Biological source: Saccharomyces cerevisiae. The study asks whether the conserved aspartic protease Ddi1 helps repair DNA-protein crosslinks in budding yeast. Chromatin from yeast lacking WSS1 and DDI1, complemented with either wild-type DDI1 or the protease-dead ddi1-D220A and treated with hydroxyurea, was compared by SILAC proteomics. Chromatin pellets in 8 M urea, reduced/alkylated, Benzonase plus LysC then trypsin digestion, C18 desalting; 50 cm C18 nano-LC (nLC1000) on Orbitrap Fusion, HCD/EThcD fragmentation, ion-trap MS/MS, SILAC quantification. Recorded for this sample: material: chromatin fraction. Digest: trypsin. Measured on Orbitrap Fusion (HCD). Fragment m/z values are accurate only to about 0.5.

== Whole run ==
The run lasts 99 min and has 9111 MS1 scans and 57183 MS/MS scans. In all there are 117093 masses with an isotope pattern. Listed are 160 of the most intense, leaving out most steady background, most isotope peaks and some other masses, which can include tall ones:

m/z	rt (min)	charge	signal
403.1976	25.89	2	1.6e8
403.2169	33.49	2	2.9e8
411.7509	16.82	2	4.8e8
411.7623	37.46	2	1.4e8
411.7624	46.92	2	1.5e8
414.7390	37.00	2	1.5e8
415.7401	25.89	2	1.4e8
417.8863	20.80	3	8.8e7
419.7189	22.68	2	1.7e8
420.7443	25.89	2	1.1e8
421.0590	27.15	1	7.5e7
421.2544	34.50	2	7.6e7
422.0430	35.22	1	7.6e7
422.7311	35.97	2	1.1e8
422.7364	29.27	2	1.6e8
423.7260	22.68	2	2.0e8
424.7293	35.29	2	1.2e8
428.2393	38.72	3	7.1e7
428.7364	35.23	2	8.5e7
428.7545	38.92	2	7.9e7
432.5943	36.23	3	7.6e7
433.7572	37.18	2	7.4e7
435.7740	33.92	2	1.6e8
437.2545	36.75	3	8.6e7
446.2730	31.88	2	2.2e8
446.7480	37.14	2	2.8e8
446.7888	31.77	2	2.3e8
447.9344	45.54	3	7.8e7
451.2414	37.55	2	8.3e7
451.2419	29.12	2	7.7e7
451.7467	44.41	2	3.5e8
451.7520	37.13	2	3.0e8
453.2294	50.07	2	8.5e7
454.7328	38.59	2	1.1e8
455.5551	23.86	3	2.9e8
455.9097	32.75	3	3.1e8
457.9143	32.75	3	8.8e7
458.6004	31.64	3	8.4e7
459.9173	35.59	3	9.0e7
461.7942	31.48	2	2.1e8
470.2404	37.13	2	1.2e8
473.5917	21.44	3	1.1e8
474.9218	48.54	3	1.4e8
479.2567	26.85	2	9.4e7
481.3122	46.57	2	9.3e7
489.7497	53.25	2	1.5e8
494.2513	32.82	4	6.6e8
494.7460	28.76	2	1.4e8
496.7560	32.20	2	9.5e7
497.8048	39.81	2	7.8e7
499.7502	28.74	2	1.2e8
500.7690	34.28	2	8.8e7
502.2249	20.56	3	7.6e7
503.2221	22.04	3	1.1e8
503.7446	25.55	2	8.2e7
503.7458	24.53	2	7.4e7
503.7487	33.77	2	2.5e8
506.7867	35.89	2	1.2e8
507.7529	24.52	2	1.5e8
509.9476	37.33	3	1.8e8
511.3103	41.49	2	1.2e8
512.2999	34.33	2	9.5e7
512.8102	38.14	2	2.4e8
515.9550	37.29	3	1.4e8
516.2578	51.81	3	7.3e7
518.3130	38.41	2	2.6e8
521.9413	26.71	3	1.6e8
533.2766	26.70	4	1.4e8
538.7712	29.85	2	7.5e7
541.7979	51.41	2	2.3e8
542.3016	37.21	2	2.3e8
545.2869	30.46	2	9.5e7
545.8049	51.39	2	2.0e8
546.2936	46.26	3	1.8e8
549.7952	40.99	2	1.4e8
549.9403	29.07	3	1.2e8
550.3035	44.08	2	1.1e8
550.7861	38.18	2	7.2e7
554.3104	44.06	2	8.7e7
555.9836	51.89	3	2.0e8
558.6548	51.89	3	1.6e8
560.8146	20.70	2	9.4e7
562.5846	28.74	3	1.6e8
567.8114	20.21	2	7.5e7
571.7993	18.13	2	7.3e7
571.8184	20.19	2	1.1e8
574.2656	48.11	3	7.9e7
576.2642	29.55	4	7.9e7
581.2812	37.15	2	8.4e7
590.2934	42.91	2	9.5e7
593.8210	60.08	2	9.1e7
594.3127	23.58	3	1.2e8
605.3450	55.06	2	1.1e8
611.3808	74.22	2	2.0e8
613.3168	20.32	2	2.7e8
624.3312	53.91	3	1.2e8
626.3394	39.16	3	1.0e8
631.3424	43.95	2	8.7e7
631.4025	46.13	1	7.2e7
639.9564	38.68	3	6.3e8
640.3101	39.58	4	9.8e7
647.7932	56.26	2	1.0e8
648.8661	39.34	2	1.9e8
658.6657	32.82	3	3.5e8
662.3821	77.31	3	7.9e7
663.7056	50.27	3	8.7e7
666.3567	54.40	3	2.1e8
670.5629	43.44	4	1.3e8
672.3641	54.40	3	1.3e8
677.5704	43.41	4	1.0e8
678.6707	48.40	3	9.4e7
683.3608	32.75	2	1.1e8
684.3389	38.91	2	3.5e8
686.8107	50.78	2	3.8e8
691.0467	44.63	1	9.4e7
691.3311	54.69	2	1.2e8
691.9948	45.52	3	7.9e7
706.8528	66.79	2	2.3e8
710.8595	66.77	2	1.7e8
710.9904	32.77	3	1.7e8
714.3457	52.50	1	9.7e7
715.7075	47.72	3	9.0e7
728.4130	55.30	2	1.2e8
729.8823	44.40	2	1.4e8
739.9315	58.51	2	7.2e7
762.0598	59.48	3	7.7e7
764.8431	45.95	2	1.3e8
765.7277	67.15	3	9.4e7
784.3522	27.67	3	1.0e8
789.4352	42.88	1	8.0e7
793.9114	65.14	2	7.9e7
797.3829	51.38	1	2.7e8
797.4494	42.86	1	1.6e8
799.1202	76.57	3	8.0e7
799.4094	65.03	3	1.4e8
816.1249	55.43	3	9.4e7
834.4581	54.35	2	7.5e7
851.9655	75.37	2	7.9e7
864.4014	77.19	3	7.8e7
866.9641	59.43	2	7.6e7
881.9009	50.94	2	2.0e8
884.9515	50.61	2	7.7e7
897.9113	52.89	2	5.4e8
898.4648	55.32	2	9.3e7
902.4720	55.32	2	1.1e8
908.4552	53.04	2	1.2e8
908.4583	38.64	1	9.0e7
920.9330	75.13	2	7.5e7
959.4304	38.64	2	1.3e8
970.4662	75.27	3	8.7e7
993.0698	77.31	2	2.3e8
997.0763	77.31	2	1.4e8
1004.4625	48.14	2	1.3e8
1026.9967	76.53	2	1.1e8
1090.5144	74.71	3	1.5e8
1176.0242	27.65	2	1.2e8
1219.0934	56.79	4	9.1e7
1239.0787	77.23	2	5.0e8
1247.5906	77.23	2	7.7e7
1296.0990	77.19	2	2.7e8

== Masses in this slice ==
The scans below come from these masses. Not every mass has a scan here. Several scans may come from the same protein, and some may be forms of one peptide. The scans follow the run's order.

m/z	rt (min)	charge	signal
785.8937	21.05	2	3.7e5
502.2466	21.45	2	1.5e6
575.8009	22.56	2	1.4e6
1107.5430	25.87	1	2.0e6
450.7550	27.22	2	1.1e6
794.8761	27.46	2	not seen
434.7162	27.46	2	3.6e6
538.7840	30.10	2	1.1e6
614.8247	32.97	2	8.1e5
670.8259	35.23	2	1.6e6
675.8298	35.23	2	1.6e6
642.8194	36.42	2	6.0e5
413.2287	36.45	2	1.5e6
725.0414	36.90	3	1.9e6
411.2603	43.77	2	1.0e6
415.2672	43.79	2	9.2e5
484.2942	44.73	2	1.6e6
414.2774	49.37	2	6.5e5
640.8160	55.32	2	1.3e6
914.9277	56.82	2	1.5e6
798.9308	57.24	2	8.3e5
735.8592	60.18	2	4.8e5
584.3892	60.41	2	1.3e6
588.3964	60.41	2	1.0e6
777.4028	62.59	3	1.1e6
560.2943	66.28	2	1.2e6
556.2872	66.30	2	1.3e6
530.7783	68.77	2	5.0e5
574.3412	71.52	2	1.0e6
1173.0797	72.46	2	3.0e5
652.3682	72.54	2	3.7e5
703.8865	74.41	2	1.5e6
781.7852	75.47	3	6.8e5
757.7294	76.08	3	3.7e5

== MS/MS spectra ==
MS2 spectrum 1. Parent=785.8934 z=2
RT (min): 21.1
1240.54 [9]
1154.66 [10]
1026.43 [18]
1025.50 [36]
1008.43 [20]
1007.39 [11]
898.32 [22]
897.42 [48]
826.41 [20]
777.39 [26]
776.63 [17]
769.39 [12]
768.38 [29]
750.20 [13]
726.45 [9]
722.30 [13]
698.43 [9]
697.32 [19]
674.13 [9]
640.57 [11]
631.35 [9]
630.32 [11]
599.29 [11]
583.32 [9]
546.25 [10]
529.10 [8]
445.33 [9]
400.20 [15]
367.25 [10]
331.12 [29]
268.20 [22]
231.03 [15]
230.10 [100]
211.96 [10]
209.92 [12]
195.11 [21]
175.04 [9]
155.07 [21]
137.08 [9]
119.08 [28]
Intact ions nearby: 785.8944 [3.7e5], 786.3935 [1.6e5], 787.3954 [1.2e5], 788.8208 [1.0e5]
Marked peaks:
155.07  y1
268.20  y2
367.25  y3
583.32  y5
697.32  y6
826.41  y7
897.42  y8
1025.50  y9
1240.54  y11
230.10  b2
331.12  b3
546.25  b5
674.13  b6
137.08  y1-H2O
1008.43  y9-NH3
726.45  y13-H2O(2+)
400.20  b4-H2O
529.10  b5-NH3
698.43  y6 13C
898.32  y8 13C
1026.43  y9 13C
Rank 1: TQTSQQAENSEVIK(+8.01)
Probability: 99%
From: Monopolin complex subunit CSM1 (CSM1, P25651)

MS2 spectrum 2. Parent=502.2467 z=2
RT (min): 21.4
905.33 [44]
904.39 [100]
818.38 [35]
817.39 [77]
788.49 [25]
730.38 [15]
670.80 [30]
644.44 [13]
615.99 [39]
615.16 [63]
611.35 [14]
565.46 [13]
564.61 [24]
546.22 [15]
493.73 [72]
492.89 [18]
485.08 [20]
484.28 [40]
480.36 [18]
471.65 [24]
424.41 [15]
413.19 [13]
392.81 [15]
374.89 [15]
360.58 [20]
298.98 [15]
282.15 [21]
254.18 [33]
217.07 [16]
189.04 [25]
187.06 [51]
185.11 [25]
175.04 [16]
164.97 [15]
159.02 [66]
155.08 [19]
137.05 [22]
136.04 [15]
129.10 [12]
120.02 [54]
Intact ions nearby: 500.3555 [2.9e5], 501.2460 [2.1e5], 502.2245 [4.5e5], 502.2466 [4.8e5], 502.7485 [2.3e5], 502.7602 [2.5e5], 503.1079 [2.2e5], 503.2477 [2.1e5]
Marked peaks:
155.08  y1
254.18  y2
484.28  y4
615.16  y5
730.38  y6
817.39  y7
904.39  y8
187.06  b2
137.05  y1-H2O
159.02  a2
818.38  y7 13C
905.33  y8 13C
Rank 1: VSSDMTEVK(+8.01)
Probability: 99%
From: U3 small nucleolar RNA-associated protein 10 (UTP10, P42945)

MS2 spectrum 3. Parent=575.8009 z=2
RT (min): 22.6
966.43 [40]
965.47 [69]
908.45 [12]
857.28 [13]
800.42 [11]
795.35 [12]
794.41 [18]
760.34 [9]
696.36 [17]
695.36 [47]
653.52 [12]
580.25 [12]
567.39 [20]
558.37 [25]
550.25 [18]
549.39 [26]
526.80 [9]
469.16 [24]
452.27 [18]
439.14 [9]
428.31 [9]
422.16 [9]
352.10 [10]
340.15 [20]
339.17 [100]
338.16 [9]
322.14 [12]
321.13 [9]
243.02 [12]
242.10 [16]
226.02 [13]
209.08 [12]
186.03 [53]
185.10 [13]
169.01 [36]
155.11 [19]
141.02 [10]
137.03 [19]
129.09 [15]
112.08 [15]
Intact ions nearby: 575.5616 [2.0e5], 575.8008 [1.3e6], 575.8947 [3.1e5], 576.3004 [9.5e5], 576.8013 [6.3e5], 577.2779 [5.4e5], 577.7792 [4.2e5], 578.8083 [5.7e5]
Marked peaks:
155.11  y1
242.10  y2
339.17  y3
452.27  y4
580.25  y5
695.36  y6
794.41  y7
908.45  y8
965.47  y9
186.03  b2
137.03  y1-H2O
321.13  y3-H2O
322.14  y3-NH3
169.01  b2-NH3
226.02  b3-NH3
439.14  b5-NH3
696.36  y6 13C
966.43  y9 13C
Rank 1: GQGNVDQLPSK(+8.01)
Probability: 99%
From: U3 small nucleolar RNA-associated protein 10 (UTP10, P42945)

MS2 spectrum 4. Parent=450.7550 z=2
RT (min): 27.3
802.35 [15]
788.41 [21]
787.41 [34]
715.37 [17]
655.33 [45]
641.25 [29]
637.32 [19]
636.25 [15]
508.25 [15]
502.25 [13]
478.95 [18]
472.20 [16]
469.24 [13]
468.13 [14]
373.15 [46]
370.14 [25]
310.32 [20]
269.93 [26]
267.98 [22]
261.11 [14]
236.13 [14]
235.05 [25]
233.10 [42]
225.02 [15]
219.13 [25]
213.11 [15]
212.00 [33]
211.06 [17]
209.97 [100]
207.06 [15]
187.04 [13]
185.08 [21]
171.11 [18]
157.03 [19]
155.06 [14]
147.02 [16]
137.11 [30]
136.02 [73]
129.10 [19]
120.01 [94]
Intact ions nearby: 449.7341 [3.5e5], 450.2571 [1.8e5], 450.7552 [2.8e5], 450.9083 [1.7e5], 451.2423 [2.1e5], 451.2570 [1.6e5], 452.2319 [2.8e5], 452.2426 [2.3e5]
Marked peaks:
155.06  y1
370.14  y3
787.41  y7
171.11  b2
267.98  b3-NH3
120.01  immonium F
788.41  y7 13C
Rank 1: IGNFVTNK(+8.01)
Probability: 99%
From: KRR1 small subunit processome component (KRR1, P25586)

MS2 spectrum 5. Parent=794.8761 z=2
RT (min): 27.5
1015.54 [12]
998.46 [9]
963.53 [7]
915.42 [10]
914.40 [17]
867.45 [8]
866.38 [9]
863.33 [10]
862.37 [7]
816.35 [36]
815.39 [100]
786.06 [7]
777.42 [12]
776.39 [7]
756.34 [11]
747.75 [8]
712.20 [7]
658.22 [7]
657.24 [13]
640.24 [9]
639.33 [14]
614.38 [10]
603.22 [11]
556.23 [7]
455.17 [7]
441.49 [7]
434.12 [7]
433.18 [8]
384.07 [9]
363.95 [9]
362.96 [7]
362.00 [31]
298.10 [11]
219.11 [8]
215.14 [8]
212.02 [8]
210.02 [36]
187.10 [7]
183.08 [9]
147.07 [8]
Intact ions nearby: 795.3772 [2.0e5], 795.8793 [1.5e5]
Marked peaks:
147.07  y1
603.22  y5
815.39  y7
914.40  y8
1015.54  y9
998.46  y9-NH3
183.08  b2-H2O
298.10  b3-H2O
556.23  b6-H2O
657.24  b7-H2O
756.34  b8-H2O
786.06  precursor-H2O(2+)
816.35  y7 13C
915.42  y8 13C
Rank 1: EADSGNTVPDNQTLK
Probability: 90%
From: Protein SOK2 (SOK2, P53438)

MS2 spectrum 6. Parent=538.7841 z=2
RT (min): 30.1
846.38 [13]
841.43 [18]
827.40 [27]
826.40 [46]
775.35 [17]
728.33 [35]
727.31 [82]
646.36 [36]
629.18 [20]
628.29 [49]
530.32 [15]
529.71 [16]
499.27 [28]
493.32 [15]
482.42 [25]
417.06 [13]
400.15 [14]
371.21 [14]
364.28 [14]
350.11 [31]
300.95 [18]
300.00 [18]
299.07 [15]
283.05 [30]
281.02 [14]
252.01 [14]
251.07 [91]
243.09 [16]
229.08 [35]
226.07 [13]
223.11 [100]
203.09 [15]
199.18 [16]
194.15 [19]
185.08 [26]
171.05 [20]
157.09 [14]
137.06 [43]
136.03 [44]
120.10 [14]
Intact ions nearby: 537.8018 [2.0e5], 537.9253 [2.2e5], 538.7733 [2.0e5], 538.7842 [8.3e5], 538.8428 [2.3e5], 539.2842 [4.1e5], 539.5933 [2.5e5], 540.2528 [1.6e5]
Marked peaks:
185.08  y1
400.15  y3
499.27  y4
628.29  y5
727.31  y6
364.28  y6(2+)
826.40  y7
251.07  b2
350.11  b3
223.11  a2
529.71  precursor-H2O(2+)
136.03  immonium Y
629.18  y5 13C
728.33  y6 13C
827.40  y7 13C
Rank 1: SYVVEVQSR(+10.01)
Probability: 99%
From: NAD-specific glutamate dehydrogenase (GDH2, P33327)

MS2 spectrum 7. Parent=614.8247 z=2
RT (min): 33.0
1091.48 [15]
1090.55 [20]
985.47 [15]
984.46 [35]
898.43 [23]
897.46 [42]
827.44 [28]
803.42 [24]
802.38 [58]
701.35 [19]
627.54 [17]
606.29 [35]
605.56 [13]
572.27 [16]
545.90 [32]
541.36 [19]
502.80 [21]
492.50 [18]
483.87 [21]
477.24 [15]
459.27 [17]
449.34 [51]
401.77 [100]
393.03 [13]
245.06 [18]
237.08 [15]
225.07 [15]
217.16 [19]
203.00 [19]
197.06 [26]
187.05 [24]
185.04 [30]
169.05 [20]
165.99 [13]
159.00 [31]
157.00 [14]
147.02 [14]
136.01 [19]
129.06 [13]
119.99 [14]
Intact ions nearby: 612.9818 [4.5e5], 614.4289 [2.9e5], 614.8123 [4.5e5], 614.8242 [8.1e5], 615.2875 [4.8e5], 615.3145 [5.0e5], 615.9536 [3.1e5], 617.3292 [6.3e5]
Marked peaks:
147.02  y1
477.24  y4
802.38  y7
401.77  y7(2+)
502.80  y9(2+)
225.07  b2
129.06  y1-H2O
197.06  a2
459.27  y4-H2O or y8(2+)
803.42  y7 13C
Rank 1: (-17.03)-QLSDPVETTKK
Probability: 99%
From: U3 small nucleolar RNA-associated protein 10 (UTP10, P42945)

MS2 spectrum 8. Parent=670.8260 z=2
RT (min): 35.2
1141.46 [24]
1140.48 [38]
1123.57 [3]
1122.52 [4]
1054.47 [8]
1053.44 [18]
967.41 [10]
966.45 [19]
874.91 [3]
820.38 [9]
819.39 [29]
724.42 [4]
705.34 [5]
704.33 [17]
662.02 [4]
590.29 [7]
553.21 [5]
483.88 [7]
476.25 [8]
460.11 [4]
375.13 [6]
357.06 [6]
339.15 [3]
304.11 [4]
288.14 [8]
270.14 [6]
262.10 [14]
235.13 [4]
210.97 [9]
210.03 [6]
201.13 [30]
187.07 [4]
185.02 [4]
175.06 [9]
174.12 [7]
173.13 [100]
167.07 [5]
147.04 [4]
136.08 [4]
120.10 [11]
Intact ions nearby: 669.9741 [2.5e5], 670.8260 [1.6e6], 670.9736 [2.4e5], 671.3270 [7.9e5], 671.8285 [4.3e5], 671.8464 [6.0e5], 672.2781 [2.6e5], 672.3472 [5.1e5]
Marked peaks:
175.06  y1
262.10  y2
476.25  y4
590.29  y5
704.33  y6
819.39  y7
966.45  y8
483.88  y8(2+)
1053.44  y9
1140.48  y10
201.13  b2
288.14  b3
1122.52  y10-H2O
270.14  b3-H2O
357.06  b4-H2O
173.13  a2
662.02  precursor-H2O(2+)
120.10  immonium F
705.34  y6 13C
820.38  y7 13C
967.41  y8 13C
1054.47  y9 13C
1141.46  y10 13C
Rank 1: SISSFDNNTISR
Probability: 99%
From: U3 small nucleolar RNA-associated protein 10 (UTP10, P42945)

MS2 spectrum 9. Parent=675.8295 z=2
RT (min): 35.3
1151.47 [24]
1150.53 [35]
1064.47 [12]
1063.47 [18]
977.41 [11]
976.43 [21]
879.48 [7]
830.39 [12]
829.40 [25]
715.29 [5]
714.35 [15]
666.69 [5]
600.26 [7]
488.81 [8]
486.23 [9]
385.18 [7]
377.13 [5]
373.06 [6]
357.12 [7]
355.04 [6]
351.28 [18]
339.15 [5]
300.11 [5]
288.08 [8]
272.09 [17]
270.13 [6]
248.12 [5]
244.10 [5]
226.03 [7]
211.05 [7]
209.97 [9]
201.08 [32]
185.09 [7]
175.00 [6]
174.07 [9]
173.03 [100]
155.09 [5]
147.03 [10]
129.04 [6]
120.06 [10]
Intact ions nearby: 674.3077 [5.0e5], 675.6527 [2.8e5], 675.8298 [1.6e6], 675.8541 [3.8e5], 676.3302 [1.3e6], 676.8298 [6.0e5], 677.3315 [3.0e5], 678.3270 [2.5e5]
Compared with scan 8, the neutral mass is about 10.01 Da heavier. The peaks in common include scan 8's b2 and b3. Shifted by that mass: that scan's y1 to 185.09, y2 to 272.09, y4 to 486.23, y5 to 600.26, y6 to 714.35.
Marked peaks:
185.09  y1
272.09  y2
385.18  y3
486.23  y4
600.26  y5
714.35  y6
829.40  y7
976.43  y8
488.81  y8(2+)
1063.47  y9
1150.53  y10
201.08  b2
288.08  b3
270.13  b3-H2O
357.12  b4-H2O
173.03  a2
666.69  precursor-H2O(2+)
120.06  immonium F
715.29  y6 13C
830.39  y7 13C
977.41  y8 13C
1064.47  y9 13C
1151.47  y10 13C
Rank 1: SISSFDNNTISR(+10.01)
Probability: 99%
From: U3 small nucleolar RNA-associated protein 10 (UTP10, P42945)

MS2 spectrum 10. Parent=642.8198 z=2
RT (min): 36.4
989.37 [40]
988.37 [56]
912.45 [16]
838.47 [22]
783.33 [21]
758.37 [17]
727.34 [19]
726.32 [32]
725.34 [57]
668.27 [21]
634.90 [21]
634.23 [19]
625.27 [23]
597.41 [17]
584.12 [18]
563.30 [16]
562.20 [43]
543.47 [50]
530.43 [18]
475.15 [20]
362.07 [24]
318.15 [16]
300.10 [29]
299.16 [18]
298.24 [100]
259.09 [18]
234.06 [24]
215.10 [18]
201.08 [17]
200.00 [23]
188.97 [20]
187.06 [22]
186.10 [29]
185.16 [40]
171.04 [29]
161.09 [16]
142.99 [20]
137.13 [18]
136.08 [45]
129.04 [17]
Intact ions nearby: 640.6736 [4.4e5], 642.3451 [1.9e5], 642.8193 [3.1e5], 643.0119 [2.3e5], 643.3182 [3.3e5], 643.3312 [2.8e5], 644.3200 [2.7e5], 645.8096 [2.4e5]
Marked peaks:
234.06  y2
362.07  y3
475.15  y4
562.20  y5
725.34  y6
838.47  y7
188.97  b2
318.15  b3
129.04  y1-H2O
171.04  b2-H2O
300.10  b3-H2O
161.09  a2
136.08  immonium Y
563.30  y5 13C
726.32  y6 13C
Rank 1: STEELYSLQSK
Probability: 99%
From: Monopolin complex subunit CSM1 (CSM1, P25651)

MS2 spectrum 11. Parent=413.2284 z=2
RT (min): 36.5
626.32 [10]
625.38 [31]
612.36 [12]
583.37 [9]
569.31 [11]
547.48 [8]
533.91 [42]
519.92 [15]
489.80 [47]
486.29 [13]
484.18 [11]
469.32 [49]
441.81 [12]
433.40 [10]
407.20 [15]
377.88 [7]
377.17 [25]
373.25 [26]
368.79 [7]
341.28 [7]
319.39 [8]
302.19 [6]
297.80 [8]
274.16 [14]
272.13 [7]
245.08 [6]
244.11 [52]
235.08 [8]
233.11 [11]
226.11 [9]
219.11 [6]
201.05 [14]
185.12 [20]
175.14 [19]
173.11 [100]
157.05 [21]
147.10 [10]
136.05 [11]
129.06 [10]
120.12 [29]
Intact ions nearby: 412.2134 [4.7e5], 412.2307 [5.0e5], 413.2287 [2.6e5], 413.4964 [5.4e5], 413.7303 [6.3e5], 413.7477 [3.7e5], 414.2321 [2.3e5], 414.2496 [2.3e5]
Marked peaks:
147.10  y1
407.20  y3
625.38  y5
201.05  b2
272.13  b3
129.06  y1-H2O
226.11  y2-H2O
173.11  a2
244.11  y2 or a3
120.12  immonium F
136.05  immonium Y
626.32  y5 13C
Rank 1: SIAFYPK
Probability: 98%
From: U3 small nucleolar RNA-associated protein 10 (UTP10, P42945)

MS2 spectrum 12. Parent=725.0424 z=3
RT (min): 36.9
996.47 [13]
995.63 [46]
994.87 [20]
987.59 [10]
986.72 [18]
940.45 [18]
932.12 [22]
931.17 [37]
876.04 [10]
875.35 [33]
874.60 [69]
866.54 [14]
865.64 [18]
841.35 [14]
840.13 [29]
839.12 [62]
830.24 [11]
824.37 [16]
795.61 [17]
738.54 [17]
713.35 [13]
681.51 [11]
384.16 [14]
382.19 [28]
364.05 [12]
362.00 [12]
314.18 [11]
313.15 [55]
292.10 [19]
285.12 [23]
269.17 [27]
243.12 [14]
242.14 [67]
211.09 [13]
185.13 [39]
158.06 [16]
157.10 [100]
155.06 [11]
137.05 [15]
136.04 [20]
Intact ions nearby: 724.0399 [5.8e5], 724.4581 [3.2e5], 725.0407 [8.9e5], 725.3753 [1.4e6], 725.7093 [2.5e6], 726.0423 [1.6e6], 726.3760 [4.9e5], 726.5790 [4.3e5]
Marked peaks:
155.06  y1
269.17  y2
382.19  y3
681.51  y12(2+)
738.54  y13(2+)
795.61  y14(2+)
839.12  y15(2+)
931.17  y17(2+)
994.87  y19(2+)
185.13  b2
242.14  b3
313.15  b4
865.64  y16-H2O(2+)
157.10  a2
874.60  y16(2+) or y7
Rank 1: AIGALASNNSGVDEHNQILNK(+8.01)
Probability: 99%
From: U3 small nucleolar RNA-associated protein 10 (UTP10, P42945)

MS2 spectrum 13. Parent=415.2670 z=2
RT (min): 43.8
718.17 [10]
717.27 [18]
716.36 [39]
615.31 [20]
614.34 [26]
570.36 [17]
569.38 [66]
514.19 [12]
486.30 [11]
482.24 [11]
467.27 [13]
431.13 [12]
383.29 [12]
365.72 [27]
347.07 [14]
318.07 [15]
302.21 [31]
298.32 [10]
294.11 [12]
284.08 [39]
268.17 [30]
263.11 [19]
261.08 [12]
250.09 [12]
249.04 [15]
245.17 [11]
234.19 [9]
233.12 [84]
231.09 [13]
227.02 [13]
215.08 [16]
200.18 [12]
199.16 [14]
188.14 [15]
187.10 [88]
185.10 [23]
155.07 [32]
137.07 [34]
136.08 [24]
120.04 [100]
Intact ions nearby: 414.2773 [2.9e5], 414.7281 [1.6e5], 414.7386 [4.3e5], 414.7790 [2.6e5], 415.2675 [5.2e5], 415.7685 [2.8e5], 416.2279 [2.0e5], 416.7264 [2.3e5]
Marked peaks:
155.07  y1
268.17  y2
482.24  y4
569.38  y5
716.36  y6
261.08  b2
137.07  y1-H2O
431.13  b4-H2O
233.12  a2
120.04  immonium F
570.36  y5 13C
717.27  y6 13C
Rank 1: LFSTLIK(+8.01)
Probability: 99%
From: U3 small nucleolar RNA-associated protein 10 (UTP10, P42945)

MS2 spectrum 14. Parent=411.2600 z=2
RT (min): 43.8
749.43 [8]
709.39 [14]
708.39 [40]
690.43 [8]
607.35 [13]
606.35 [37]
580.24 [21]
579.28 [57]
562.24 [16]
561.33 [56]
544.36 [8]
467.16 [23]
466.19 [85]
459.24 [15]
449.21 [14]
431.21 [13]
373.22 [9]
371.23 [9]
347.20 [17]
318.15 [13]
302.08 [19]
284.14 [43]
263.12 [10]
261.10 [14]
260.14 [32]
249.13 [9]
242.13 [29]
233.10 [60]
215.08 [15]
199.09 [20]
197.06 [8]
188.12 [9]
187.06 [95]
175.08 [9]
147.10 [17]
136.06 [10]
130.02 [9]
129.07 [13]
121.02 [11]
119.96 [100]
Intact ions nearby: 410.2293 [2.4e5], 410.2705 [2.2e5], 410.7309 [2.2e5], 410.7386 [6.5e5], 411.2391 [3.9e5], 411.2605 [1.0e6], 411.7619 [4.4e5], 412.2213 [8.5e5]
Against scan 13, this peptide measures about 8.01 Da lighter. Shared peaks include that scan's b2. Shifted by that mass: scan 13's y1 to 147.10, y2 to 260.14, y5 to 561.33, y6 to 708.39.
Marked peaks:
147.10  y1
260.14  y2
373.22  y3
561.33  y5
708.39  y6
261.10  b2
449.21  b4
129.07  y1-H2O
242.13  y2-H2O
690.43  y6-H2O
431.21  b4-H2O
233.10  a2
544.36  b5-H2O or y5-NH3
119.96  immonium F
709.39  y6 13C
Rank 1: LFSTLIK
Probability: 99%
From: U3 small nucleolar RNA-associated protein 10 (UTP10, P42945)

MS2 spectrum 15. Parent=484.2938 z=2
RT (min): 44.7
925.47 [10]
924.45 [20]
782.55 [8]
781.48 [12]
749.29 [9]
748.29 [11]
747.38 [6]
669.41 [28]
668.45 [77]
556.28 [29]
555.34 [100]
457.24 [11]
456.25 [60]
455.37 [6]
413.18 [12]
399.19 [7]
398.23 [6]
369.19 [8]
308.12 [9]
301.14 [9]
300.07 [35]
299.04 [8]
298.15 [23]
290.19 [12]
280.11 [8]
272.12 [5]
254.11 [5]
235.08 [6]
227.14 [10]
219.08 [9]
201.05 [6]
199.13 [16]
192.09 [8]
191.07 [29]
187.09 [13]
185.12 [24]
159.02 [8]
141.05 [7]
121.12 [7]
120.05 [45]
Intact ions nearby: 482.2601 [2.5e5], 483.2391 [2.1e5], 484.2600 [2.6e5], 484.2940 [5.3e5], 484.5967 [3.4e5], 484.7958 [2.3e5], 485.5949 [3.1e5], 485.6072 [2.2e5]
Marked peaks:
185.12  y1
298.15  y2
369.19  y3
456.25  y4
555.34  y5
668.45  y6
781.48  y7
187.09  b2
300.07  b3
413.18  b4
280.11  y2-H2O
159.02  a2
272.12  a3
457.24  y4 13C
556.28  y5 13C
669.41  y6 13C
Rank 1: ADILVSAIR(+10.01)
Probability: 99%
From: U3 small nucleolar RNA-associated protein 10 (UTP10, P42945)

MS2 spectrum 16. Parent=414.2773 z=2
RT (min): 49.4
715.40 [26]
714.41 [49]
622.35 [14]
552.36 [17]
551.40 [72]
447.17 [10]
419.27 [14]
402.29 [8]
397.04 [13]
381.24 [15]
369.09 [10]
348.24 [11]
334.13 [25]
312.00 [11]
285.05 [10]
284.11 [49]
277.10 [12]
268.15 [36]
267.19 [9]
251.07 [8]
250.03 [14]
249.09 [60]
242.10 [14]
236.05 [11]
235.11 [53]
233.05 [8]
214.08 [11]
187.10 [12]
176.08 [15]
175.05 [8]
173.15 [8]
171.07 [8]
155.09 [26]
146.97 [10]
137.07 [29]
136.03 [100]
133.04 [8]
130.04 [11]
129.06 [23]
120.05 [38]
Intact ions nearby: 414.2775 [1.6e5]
Marked peaks:
155.09  y1
268.15  y2
381.24  y3
551.40  y5
714.41  y6
277.10  b2
334.13  b3
447.17  b4
249.09  a2
136.03  immonium Y
552.36  y5 13C
715.40  y6 13C
Rank 1: LYGLLLK(+8.01)
Probability: 99%
From: NAD-specific glutamate dehydrogenase (GDH2, P33327)

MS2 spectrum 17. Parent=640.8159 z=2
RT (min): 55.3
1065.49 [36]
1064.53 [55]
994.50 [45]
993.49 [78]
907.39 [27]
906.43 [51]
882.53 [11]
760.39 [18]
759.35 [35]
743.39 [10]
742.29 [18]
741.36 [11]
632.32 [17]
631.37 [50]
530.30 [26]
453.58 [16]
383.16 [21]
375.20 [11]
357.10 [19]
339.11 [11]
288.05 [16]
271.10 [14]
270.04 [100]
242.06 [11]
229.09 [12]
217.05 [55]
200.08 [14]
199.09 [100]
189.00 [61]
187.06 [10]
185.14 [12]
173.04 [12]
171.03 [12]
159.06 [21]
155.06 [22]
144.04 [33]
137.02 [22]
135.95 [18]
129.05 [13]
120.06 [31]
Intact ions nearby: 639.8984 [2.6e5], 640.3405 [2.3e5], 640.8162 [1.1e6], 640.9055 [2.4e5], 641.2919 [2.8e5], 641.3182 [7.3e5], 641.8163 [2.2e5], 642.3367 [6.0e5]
Marked peaks:
155.06  y1
383.16  y3
530.30  y4
631.37  y5
759.35  y6
906.43  y7
993.49  y8
1064.53  y9
217.05  b2
288.05  b3
375.20  b4
137.02  y1-H2O
741.36  y6-H2O
742.29  y6-NH3
199.09  b2-H2O
357.10  b4-H2O
189.00  a2
270.04  y2 or b3-H2O
120.06  immonium F
632.32  y5 13C
743.39  y6-NH3 13C
760.39  y6 13C
907.39  y7 13C
994.50  y8 13C
1065.49  y9 13C
Rank 1: DTASFQTFLDK(+8.01)
Probability: 99%
From: U3 small nucleolar RNA-associated protein 10 (UTP10, P42945)

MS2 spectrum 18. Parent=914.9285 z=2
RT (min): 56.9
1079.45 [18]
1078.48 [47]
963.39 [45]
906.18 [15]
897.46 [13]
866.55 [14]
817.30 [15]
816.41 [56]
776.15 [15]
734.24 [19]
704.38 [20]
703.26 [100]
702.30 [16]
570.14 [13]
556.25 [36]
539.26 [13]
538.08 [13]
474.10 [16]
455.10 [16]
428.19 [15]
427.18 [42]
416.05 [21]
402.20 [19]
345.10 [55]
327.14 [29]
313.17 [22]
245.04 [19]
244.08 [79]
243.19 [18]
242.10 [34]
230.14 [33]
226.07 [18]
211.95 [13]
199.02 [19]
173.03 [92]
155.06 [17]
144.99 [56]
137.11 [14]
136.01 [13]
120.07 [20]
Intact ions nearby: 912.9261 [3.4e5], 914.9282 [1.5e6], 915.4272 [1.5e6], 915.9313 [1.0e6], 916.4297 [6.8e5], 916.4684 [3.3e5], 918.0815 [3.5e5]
Marked peaks:
242.10  y2
313.17  y3
427.18  y4
556.25  y5
703.26  y6
816.41  y7
963.39  y8
1078.48  y9
173.03  b2
244.08  b3
345.10  b4
137.11  y1-H2O
539.26  y5-NH3
226.07  b3-H2O
327.14  b4-H2O
455.10  b5-H2O
570.14  b6-H2O
734.24  b7-NH3
144.99  a2
155.06  y1 or b2-H2O
906.18  precursor-H2O(2+)
120.07  immonium F
136.01  immonium Y
428.19  y4 13C
704.38  y6 13C
817.30  y7 13C
1079.45  y9 13C
Rank 1: TAATQDYDFIFENASK(+8.01)
Probability: 99%
From: U3 small nucleolar RNA-associated protein 10 (UTP10, P42945)

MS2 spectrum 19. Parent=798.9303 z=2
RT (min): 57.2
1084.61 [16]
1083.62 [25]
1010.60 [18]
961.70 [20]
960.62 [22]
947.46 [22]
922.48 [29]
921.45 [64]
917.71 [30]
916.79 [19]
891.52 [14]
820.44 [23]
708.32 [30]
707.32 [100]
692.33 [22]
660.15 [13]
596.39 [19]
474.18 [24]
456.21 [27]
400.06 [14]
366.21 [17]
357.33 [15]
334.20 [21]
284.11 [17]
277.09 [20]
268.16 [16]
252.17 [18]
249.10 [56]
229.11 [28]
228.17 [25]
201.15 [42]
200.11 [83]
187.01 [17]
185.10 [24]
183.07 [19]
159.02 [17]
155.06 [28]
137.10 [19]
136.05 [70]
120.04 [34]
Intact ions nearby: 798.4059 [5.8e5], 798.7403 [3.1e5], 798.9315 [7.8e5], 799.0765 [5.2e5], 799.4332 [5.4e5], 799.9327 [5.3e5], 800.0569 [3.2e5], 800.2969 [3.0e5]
Marked peaks:
155.06  y1
252.17  y2
366.21  y3
707.32  y6
820.44  y7
921.45  y8
277.09  b2
334.20  b3
249.10  a2
136.05  immonium Y
708.32  y6 13C
922.48  y8 13C
Rank 1: LYGENVTIPMLNPK(+8.01)
Probability: 99%
From: U3 small nucleolar RNA-associated protein 10 (UTP10, P42945)

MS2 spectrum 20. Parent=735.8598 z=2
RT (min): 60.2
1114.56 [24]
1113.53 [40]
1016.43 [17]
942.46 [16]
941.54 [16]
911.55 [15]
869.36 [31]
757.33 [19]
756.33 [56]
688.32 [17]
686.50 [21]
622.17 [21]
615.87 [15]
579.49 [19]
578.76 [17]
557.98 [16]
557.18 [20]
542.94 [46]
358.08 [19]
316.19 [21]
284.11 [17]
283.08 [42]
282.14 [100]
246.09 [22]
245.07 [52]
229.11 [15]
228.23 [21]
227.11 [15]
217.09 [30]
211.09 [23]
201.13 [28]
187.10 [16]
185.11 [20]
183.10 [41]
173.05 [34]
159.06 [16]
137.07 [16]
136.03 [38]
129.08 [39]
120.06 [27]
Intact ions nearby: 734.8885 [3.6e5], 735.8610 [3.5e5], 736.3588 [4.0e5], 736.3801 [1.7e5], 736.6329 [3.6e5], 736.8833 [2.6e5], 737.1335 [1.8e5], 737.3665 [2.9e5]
Marked peaks:
185.11  y1
756.33  y6
869.36  y7
1016.43  y8
1113.53  y9
557.18  y9(2+)
245.07  b2
358.08  b3
227.11  b2-H2O
217.09  a2
120.06  immonium F
136.03  immonium Y
757.33  y6 13C
1114.56  y9 13C
Rank 1: EDLPFIGYTYSR(+10.01)
Probability: 99%
From: Serine/threonine-protein kinase CBK1 (CBK1, P53894)

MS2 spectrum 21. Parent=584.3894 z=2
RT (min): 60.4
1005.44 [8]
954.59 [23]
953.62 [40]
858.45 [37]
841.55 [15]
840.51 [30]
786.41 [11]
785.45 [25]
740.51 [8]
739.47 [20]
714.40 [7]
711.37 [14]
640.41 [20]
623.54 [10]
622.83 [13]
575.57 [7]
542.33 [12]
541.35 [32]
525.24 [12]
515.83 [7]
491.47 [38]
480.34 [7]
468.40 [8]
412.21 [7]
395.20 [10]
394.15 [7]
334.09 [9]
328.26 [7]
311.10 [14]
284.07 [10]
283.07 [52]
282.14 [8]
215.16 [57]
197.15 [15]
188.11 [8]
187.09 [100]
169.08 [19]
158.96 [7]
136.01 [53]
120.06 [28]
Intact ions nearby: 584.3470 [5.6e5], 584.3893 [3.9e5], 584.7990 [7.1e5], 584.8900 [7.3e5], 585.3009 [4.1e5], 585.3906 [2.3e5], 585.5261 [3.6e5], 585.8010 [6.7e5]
Marked peaks:
541.35  y5
640.41  y6
739.47  y7
840.51  y8
953.62  y9
215.16  b2
328.26  b3
468.40  y9-H2O(2+)
197.15  b2-H2O
187.09  a2
575.57  precursor-H2O(2+)
542.33  y5 13C
740.51  y7 13C
841.55  y8 13C
954.59  y9 13C
Rank 1: TILTVVPALIK
Probability: 99%
From: U3 small nucleolar RNA-associated protein 10 (UTP10, P42945)

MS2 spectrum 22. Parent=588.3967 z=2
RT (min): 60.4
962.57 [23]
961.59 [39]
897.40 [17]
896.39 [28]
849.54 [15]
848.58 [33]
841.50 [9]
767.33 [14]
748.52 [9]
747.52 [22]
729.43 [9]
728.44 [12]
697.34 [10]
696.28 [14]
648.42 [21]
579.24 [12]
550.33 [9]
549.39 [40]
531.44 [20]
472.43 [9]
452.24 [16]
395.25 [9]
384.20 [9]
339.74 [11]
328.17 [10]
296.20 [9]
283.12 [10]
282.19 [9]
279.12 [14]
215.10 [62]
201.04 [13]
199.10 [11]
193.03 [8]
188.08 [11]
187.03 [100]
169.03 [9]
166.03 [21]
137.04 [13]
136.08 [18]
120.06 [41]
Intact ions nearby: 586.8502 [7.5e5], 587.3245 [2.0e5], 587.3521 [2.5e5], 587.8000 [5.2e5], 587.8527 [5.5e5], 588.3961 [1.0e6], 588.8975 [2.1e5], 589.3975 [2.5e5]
Relative to scan 21, this peptide measures about 8.01 Da heavier. Shared peaks include that scan's b2 and b3. Moved by the same mass: that scan's y5 to 549.39, y6 to 648.42, y7 to 747.52, y8 to 848.58, y9 to 961.59.
Marked peaks:
452.24  y4
549.39  y5
648.42  y6
747.52  y7
848.58  y8
961.59  y9
215.10  b2
328.17  b3
187.03  a2
579.24  precursor-H2O(2+)
550.33  y5 13C
748.52  y7 13C
849.54  y8 13C
962.57  y9 13C
Rank 1: TILTVVPALIK(+8.01)
Probability: 99%
From: U3 small nucleolar RNA-associated protein 10 (UTP10, P42945)

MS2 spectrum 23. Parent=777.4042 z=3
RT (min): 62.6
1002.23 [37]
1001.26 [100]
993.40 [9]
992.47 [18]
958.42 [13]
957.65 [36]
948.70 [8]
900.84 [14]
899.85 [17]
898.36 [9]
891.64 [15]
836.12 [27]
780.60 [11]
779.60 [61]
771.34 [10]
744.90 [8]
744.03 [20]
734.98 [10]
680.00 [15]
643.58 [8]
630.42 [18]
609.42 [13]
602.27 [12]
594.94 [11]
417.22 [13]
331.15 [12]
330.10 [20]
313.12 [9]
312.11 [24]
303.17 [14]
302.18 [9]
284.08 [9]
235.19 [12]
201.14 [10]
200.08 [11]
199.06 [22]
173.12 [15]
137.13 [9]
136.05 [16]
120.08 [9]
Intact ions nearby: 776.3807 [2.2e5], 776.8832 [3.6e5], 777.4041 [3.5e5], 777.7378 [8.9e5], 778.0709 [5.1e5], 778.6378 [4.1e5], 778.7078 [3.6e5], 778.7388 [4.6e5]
Marked peaks:
303.17  y2
602.27  y5
594.94  y11(2+)
630.42  y12(2+)
680.00  y13(2+)
744.03  y14(2+)
779.60  y15(2+)
836.12  y16(2+)
899.85  y17(2+)
957.65  y18(2+)
1001.26  y19(2+)
330.10  b3
417.22  b4
199.06  b2-H2O
312.11  b3-H2O
302.18  a3 or y5(2+)
Rank 1: (+42.01)-SSLSDQLAQVASNNATVALDRK
Probability: 99%
From: U3 small nucleolar RNA-associated protein 10 (UTP10, P42945)

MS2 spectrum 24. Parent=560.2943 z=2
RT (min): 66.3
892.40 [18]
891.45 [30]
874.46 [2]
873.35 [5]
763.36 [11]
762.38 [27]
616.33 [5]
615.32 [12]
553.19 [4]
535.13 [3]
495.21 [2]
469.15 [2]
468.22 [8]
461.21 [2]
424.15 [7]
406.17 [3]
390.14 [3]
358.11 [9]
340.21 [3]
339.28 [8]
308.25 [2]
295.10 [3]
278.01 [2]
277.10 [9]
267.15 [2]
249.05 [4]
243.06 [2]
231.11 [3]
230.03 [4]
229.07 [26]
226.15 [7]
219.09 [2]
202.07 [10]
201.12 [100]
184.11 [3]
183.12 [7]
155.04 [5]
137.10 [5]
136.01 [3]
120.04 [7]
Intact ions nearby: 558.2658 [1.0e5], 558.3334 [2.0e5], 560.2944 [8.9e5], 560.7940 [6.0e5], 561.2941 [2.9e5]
Marked peaks:
155.04  y1
226.15  y2
339.28  y3
468.22  y4
615.32  y5
308.25  y5(2+)
762.38  y6
891.45  y7
229.07  b2
358.11  b3
137.10  y1-H2O
873.35  y7-H2O
201.12  a2
120.04  immonium F
469.15  y4 13C
616.33  y5 13C
763.36  y6 13C
892.40  y7 13C
Rank 1: DLEFFELAK(+8.01)
Probability: 99%
From: Protein N-terminal and lysine N-methyltransferase EFM7 (NNT1, Q05874)

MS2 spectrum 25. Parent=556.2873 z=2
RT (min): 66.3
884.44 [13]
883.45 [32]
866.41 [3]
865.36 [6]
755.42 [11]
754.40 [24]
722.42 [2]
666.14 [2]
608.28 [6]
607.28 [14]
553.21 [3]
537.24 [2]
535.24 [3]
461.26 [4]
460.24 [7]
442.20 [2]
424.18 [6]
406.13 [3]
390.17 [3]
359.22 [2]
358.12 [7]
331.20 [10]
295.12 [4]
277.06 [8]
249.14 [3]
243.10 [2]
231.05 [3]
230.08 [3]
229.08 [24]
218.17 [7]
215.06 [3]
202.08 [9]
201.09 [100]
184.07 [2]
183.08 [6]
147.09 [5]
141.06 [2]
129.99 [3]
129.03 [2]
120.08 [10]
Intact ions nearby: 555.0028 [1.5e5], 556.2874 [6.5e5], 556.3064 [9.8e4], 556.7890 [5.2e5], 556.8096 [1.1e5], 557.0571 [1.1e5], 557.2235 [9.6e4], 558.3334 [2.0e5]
Against scan 24, the neutral mass is about 8.01 Da lighter. Shared peaks include scan 24's b2 and b3. Shifted by that mass: that scan's y1 to 147.09, y2 to 218.17, y3 to 331.20, y4 to 460.24, y5 to 607.28.
Marked peaks:
147.09  y1
218.17  y2
331.20  y3
460.24  y4
607.28  y5
754.40  y6
883.45  y7
229.08  b2
358.12  b3
129.03  y1-H2O
129.99  y1-NH3
442.20  y4-H2O
865.36  y7-H2O
201.09  a2
120.08  immonium F
359.22  b3 13C
608.28  y5 13C
755.42  y6 13C
884.44  y7 13C
Rank 1: DLEFFELAK
Probability: 99%
From: Protein N-terminal and lysine N-methyltransferase EFM7 (NNT1, Q05874)

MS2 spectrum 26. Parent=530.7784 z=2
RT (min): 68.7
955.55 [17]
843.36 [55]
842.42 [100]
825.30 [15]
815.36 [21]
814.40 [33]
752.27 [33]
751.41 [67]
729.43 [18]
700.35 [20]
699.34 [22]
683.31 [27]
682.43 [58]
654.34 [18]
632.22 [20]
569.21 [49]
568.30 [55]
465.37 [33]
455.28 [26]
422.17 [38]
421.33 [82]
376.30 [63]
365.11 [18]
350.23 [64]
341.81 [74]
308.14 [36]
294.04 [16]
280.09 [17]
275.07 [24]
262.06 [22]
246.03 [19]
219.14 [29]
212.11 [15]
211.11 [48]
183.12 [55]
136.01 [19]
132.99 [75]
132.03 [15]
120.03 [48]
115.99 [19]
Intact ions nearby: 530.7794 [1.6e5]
Marked peaks:
219.14  y2
211.11  b2
308.14  b3
421.33  b4
568.30  b5
682.43  b6
842.42  b7
955.55  b8
825.30  b7-NH3
183.12  a2
280.09  a3
120.03  immonium F
683.31  b6 13C
843.36  b7 13C
Rank 1: LPPLFNC(+57.02)LS
Probability: 99%
From: U3 small nucleolar RNA-associated protein 10 (UTP10, P42945)

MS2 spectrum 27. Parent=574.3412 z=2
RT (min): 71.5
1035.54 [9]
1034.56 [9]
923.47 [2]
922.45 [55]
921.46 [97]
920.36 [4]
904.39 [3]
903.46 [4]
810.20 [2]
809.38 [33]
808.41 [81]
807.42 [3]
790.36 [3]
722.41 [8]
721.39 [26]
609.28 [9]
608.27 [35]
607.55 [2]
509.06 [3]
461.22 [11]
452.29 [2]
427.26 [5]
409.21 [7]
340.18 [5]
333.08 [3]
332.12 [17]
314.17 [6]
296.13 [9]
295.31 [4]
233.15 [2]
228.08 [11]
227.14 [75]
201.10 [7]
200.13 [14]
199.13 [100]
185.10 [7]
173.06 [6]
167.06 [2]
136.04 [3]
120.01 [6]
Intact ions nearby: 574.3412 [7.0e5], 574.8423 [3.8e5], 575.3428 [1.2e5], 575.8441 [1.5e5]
Marked peaks:
185.10  y1
332.12  y2
461.22  y3
608.27  y4
721.39  y5
808.41  y6
921.46  y7
1034.56  y8
227.14  b2
340.18  b3
427.26  b4
167.06  y1-H2O
314.17  y2-H2O
790.36  y6-H2O
903.46  y7-H2O
452.29  y7-H2O(2+)
409.21  b4-H2O
199.13  a2
296.13  y4-H2O(2+) or y4-NH3(2+)
120.01  immonium F
609.28  y4 13C
722.41  y5 13C
809.38  y6 13C
922.45  y7 13C
Rank 1: LLLSLFEFR(+10.01)
Probability: 99%
From: U3 small nucleolar RNA-associated protein 10 (UTP10, P42945)

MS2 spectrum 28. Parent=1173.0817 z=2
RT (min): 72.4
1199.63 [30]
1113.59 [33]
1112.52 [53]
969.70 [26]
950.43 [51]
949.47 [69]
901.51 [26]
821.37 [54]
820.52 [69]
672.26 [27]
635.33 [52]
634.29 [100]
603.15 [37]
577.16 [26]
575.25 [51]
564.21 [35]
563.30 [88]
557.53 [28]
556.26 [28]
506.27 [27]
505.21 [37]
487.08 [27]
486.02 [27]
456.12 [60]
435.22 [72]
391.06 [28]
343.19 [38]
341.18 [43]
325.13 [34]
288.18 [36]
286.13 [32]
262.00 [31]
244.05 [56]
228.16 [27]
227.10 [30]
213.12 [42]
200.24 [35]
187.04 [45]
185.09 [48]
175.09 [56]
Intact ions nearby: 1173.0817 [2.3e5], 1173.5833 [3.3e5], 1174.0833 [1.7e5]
Marked peaks:
175.09  y1
288.18  y2
435.22  y3
563.30  y4
634.29  y5
820.52  y6
949.47  y7
1112.52  y8
1199.63  y9
213.12  b2
341.18  b3
456.12  b4
603.15  b5
185.09  a2
575.25  a5
564.21  y4 13C
635.33  y5 13C
950.43  y7 13C
1113.59  y8 13C
Rank 1: IVQDFNSLTQSYEWAQFIR
Probability: 99%
From: Protein TBF1 (TBF1, Q02457)

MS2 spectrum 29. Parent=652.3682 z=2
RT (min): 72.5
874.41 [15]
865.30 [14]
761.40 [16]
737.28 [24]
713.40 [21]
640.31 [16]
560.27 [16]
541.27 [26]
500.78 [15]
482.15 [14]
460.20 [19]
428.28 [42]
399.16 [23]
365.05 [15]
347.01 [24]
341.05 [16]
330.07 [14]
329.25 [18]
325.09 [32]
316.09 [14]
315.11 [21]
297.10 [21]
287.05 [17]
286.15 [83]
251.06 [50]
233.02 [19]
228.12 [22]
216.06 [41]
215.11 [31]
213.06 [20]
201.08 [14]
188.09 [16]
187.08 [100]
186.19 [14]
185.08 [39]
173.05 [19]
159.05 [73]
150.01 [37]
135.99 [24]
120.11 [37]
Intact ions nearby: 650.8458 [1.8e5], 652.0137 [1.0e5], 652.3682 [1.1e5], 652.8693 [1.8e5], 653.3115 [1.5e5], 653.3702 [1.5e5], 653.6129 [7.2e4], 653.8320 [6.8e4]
Marked peaks:
150.01  y1
251.06  y2
365.05  y3
187.08  b2
286.15  b3
399.16  b4
713.40  b7
233.02  y2-H2O
347.01  y3-H2O
460.20  y4-H2O
159.05  a2
Rank 1: SVVISQVILNTM
Probability: 99%
From: U3 small nucleolar RNA-associated protein 10 (UTP10, P42945)

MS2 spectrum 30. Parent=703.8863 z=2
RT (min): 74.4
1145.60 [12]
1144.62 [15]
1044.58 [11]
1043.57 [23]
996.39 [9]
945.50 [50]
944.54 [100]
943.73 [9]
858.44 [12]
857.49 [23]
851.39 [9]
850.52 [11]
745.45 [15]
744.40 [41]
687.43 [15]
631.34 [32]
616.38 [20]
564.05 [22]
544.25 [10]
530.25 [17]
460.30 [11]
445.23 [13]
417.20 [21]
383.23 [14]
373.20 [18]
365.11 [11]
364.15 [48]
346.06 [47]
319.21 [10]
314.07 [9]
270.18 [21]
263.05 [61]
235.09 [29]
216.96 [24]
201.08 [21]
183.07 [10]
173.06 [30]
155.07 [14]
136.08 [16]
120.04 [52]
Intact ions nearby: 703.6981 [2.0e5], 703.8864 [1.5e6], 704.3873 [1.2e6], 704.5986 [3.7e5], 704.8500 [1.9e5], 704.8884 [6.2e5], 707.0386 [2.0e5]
Marked peaks:
155.07  y1
270.18  y2
383.23  y3
530.25  y4
631.34  y5
744.40  y6
373.20  y6(2+)
857.49  y7
944.54  y8
1043.57  y9
1144.62  y10
263.05  b2
364.15  b3
346.06  b3-H2O
445.23  b4-H2O
235.09  a2
365.11  b3 13C
745.45  y6 13C
858.44  y7 13C
945.50  y8 13C
1044.58  y9 13C
1145.60  y10 13C
Rank 1: FDTVSILTFLDK(+8.01)
Probability: 99%
From: U3 small nucleolar RNA-associated protein 10 (UTP10, P42945)

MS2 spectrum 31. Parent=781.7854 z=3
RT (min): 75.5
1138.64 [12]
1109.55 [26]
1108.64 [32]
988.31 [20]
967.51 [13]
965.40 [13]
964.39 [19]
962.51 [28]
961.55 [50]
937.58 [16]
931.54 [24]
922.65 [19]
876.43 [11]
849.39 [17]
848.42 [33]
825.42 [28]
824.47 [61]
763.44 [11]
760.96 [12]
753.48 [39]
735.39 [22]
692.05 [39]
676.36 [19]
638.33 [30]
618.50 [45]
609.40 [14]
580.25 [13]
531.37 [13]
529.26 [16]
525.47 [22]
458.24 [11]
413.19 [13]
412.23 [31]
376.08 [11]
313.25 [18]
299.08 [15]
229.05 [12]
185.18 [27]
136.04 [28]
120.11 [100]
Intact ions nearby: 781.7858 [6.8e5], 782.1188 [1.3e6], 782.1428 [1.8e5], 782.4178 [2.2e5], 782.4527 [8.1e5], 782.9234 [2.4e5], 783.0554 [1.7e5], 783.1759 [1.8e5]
Marked peaks:
185.18  y1
313.25  y2
412.23  y3
525.47  y4
638.33  y5
753.48  y6
824.47  y7
937.58  y8
1138.64  y10
618.50  y11(2+)
692.05  y12(2+)
735.39  b6
848.42  b7
961.55  b8
1108.64  b9
609.40  y11-H2O(2+)
376.08  b3-H2O
120.11  immonium F
825.42  y7 13C
849.39  b7 13C
962.51  b8 13C
1109.55  b9 13C
Rank 1: K(+8.01)QELLDLIFPSNLADILVQR(+10.01)
Probability: 99%
From: Protein TBF1 (TBF1, Q02457)

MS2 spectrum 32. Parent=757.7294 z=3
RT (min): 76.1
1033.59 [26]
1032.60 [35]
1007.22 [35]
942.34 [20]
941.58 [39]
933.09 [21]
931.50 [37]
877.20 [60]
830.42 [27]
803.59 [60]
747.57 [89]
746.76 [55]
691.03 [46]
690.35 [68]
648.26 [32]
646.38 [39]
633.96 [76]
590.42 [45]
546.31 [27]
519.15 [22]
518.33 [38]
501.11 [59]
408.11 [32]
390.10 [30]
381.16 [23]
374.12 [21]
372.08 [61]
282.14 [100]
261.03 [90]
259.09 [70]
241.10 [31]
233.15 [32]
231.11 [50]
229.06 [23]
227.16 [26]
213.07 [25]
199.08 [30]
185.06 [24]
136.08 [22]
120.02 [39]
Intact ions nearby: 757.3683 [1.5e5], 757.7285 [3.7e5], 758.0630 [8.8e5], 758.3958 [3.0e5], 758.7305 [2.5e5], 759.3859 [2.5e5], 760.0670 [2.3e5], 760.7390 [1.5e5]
Marked peaks:
185.06  y1
282.14  y2
381.16  y3
518.33  y4
646.38  y5
830.42  y7
931.50  y8
1032.60  y9
590.42  y10(2+)
633.96  y11(2+)
690.35  y12(2+)
746.76  y13(2+)
803.59  y14(2+)
877.20  y15(2+)
941.58  y16(2+)
1007.22  y17(2+)
259.09  b2
390.10  b3
241.10  b2-H2O
372.08  b3-H2O
648.26  b5-H2O
231.11  a2
120.02  immonium F
1033.59  y9 13C
Rank 1: EEMEFLLLSFTTALQHVPR(+10.01)
Probability: 99%
From: U3 small nucleolar RNA-associated protein 10 (UTP10, P42945)

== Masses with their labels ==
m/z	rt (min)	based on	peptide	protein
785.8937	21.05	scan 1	TQTSQQAENSEVIK(+8.01)	CSM1
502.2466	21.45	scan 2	VSSDMTEVK(+8.01)	UTP10
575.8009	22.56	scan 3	GQGNVDQLPSK(+8.01)	UTP10
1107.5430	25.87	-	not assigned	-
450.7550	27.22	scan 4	IGNFVTNK(+8.01)	KRR1
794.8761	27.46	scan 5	EADSGNTVPDNQTLK	SOK2
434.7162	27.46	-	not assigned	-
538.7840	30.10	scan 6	SYVVEVQSR(+10.01)	GDH2
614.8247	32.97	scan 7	(-17.03)-QLSDPVETTKK	UTP10
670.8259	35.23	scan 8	SISSFDNNTISR	UTP10
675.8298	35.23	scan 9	SISSFDNNTISR(+10.01)	UTP10
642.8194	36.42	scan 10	STEELYSLQSK	CSM1
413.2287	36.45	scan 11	SIAFYPK	UTP10
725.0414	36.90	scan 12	AIGALASNNSGVDEHNQILNK(+8.01)	UTP10
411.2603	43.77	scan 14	LFSTLIK	UTP10
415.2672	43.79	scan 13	LFSTLIK(+8.01)	UTP10
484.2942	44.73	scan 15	ADILVSAIR(+10.01)	UTP10
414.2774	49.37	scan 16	LYGLLLK(+8.01)	GDH2
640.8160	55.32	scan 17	DTASFQTFLDK(+8.01)	UTP10
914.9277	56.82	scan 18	TAATQDYDFIFENASK(+8.01)	UTP10
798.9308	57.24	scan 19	LYGENVTIPMLNPK(+8.01)	UTP10
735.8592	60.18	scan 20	EDLPFIGYTYSR(+10.01)	CBK1
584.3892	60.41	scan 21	TILTVVPALIK	UTP10
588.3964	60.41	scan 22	TILTVVPALIK(+8.01)	UTP10
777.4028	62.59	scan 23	(+42.01)-SSLSDQLAQVASNNATVALDRK	UTP10
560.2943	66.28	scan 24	DLEFFELAK(+8.01)	NNT1
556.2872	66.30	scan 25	DLEFFELAK	NNT1
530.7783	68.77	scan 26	LPPLFNC(+57.02)LS	UTP10
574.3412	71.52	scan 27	LLLSLFEFR(+10.01)	UTP10
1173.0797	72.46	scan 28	IVQDFNSLTQSYEWAQFIR	TBF1
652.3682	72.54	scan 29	SVVISQVILNTM	UTP10
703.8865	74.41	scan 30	FDTVSILTFLDK(+8.01)	UTP10
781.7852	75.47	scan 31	K(+8.01)QELLDLIFPSNLADILVQR(+10.01)	TBF1
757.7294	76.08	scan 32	EEMEFLLLSFTTALQHVPR(+10.01)	UTP10

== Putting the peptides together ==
- Scans 1 and 10: 2 peptides of Monopolin complex subunit CSM1 (CSM1, P25651). These scans cover residues 62-75 and 142-152 of its 190 residues.
- Scans 2, 3, 7, 8, 9, 11, 12, 13, 14, 15, 17, 18, 19, 21, 22, 23, 26, 27, 29, 30 and 32: 18 peptides of U3 small nucleolar RNA-associated protein 10 (UTP10, P42945). These scans cover residues 2-23, 39-54, 157-165, 308-318, 327-338, 450-471, 604-617, 922-930, 986-996, 1004-1022, 1028-1034, 1302-1313, 1340-1348, 1366-1372, 1503-1523 and 1669-1689 of its 1769 residues.
- Scans 6 and 16: 2 peptides of NAD-specific glutamate dehydrogenase (GDH2, P33327). These scans cover residues 259-265 and 958-966 of its 1092 residues.
- Scans 28 and 31: 2 peptides of Protein TBF1 (TBF1, Q02457). These scans cover residues 211-230 and 261-279 of its 562 residues.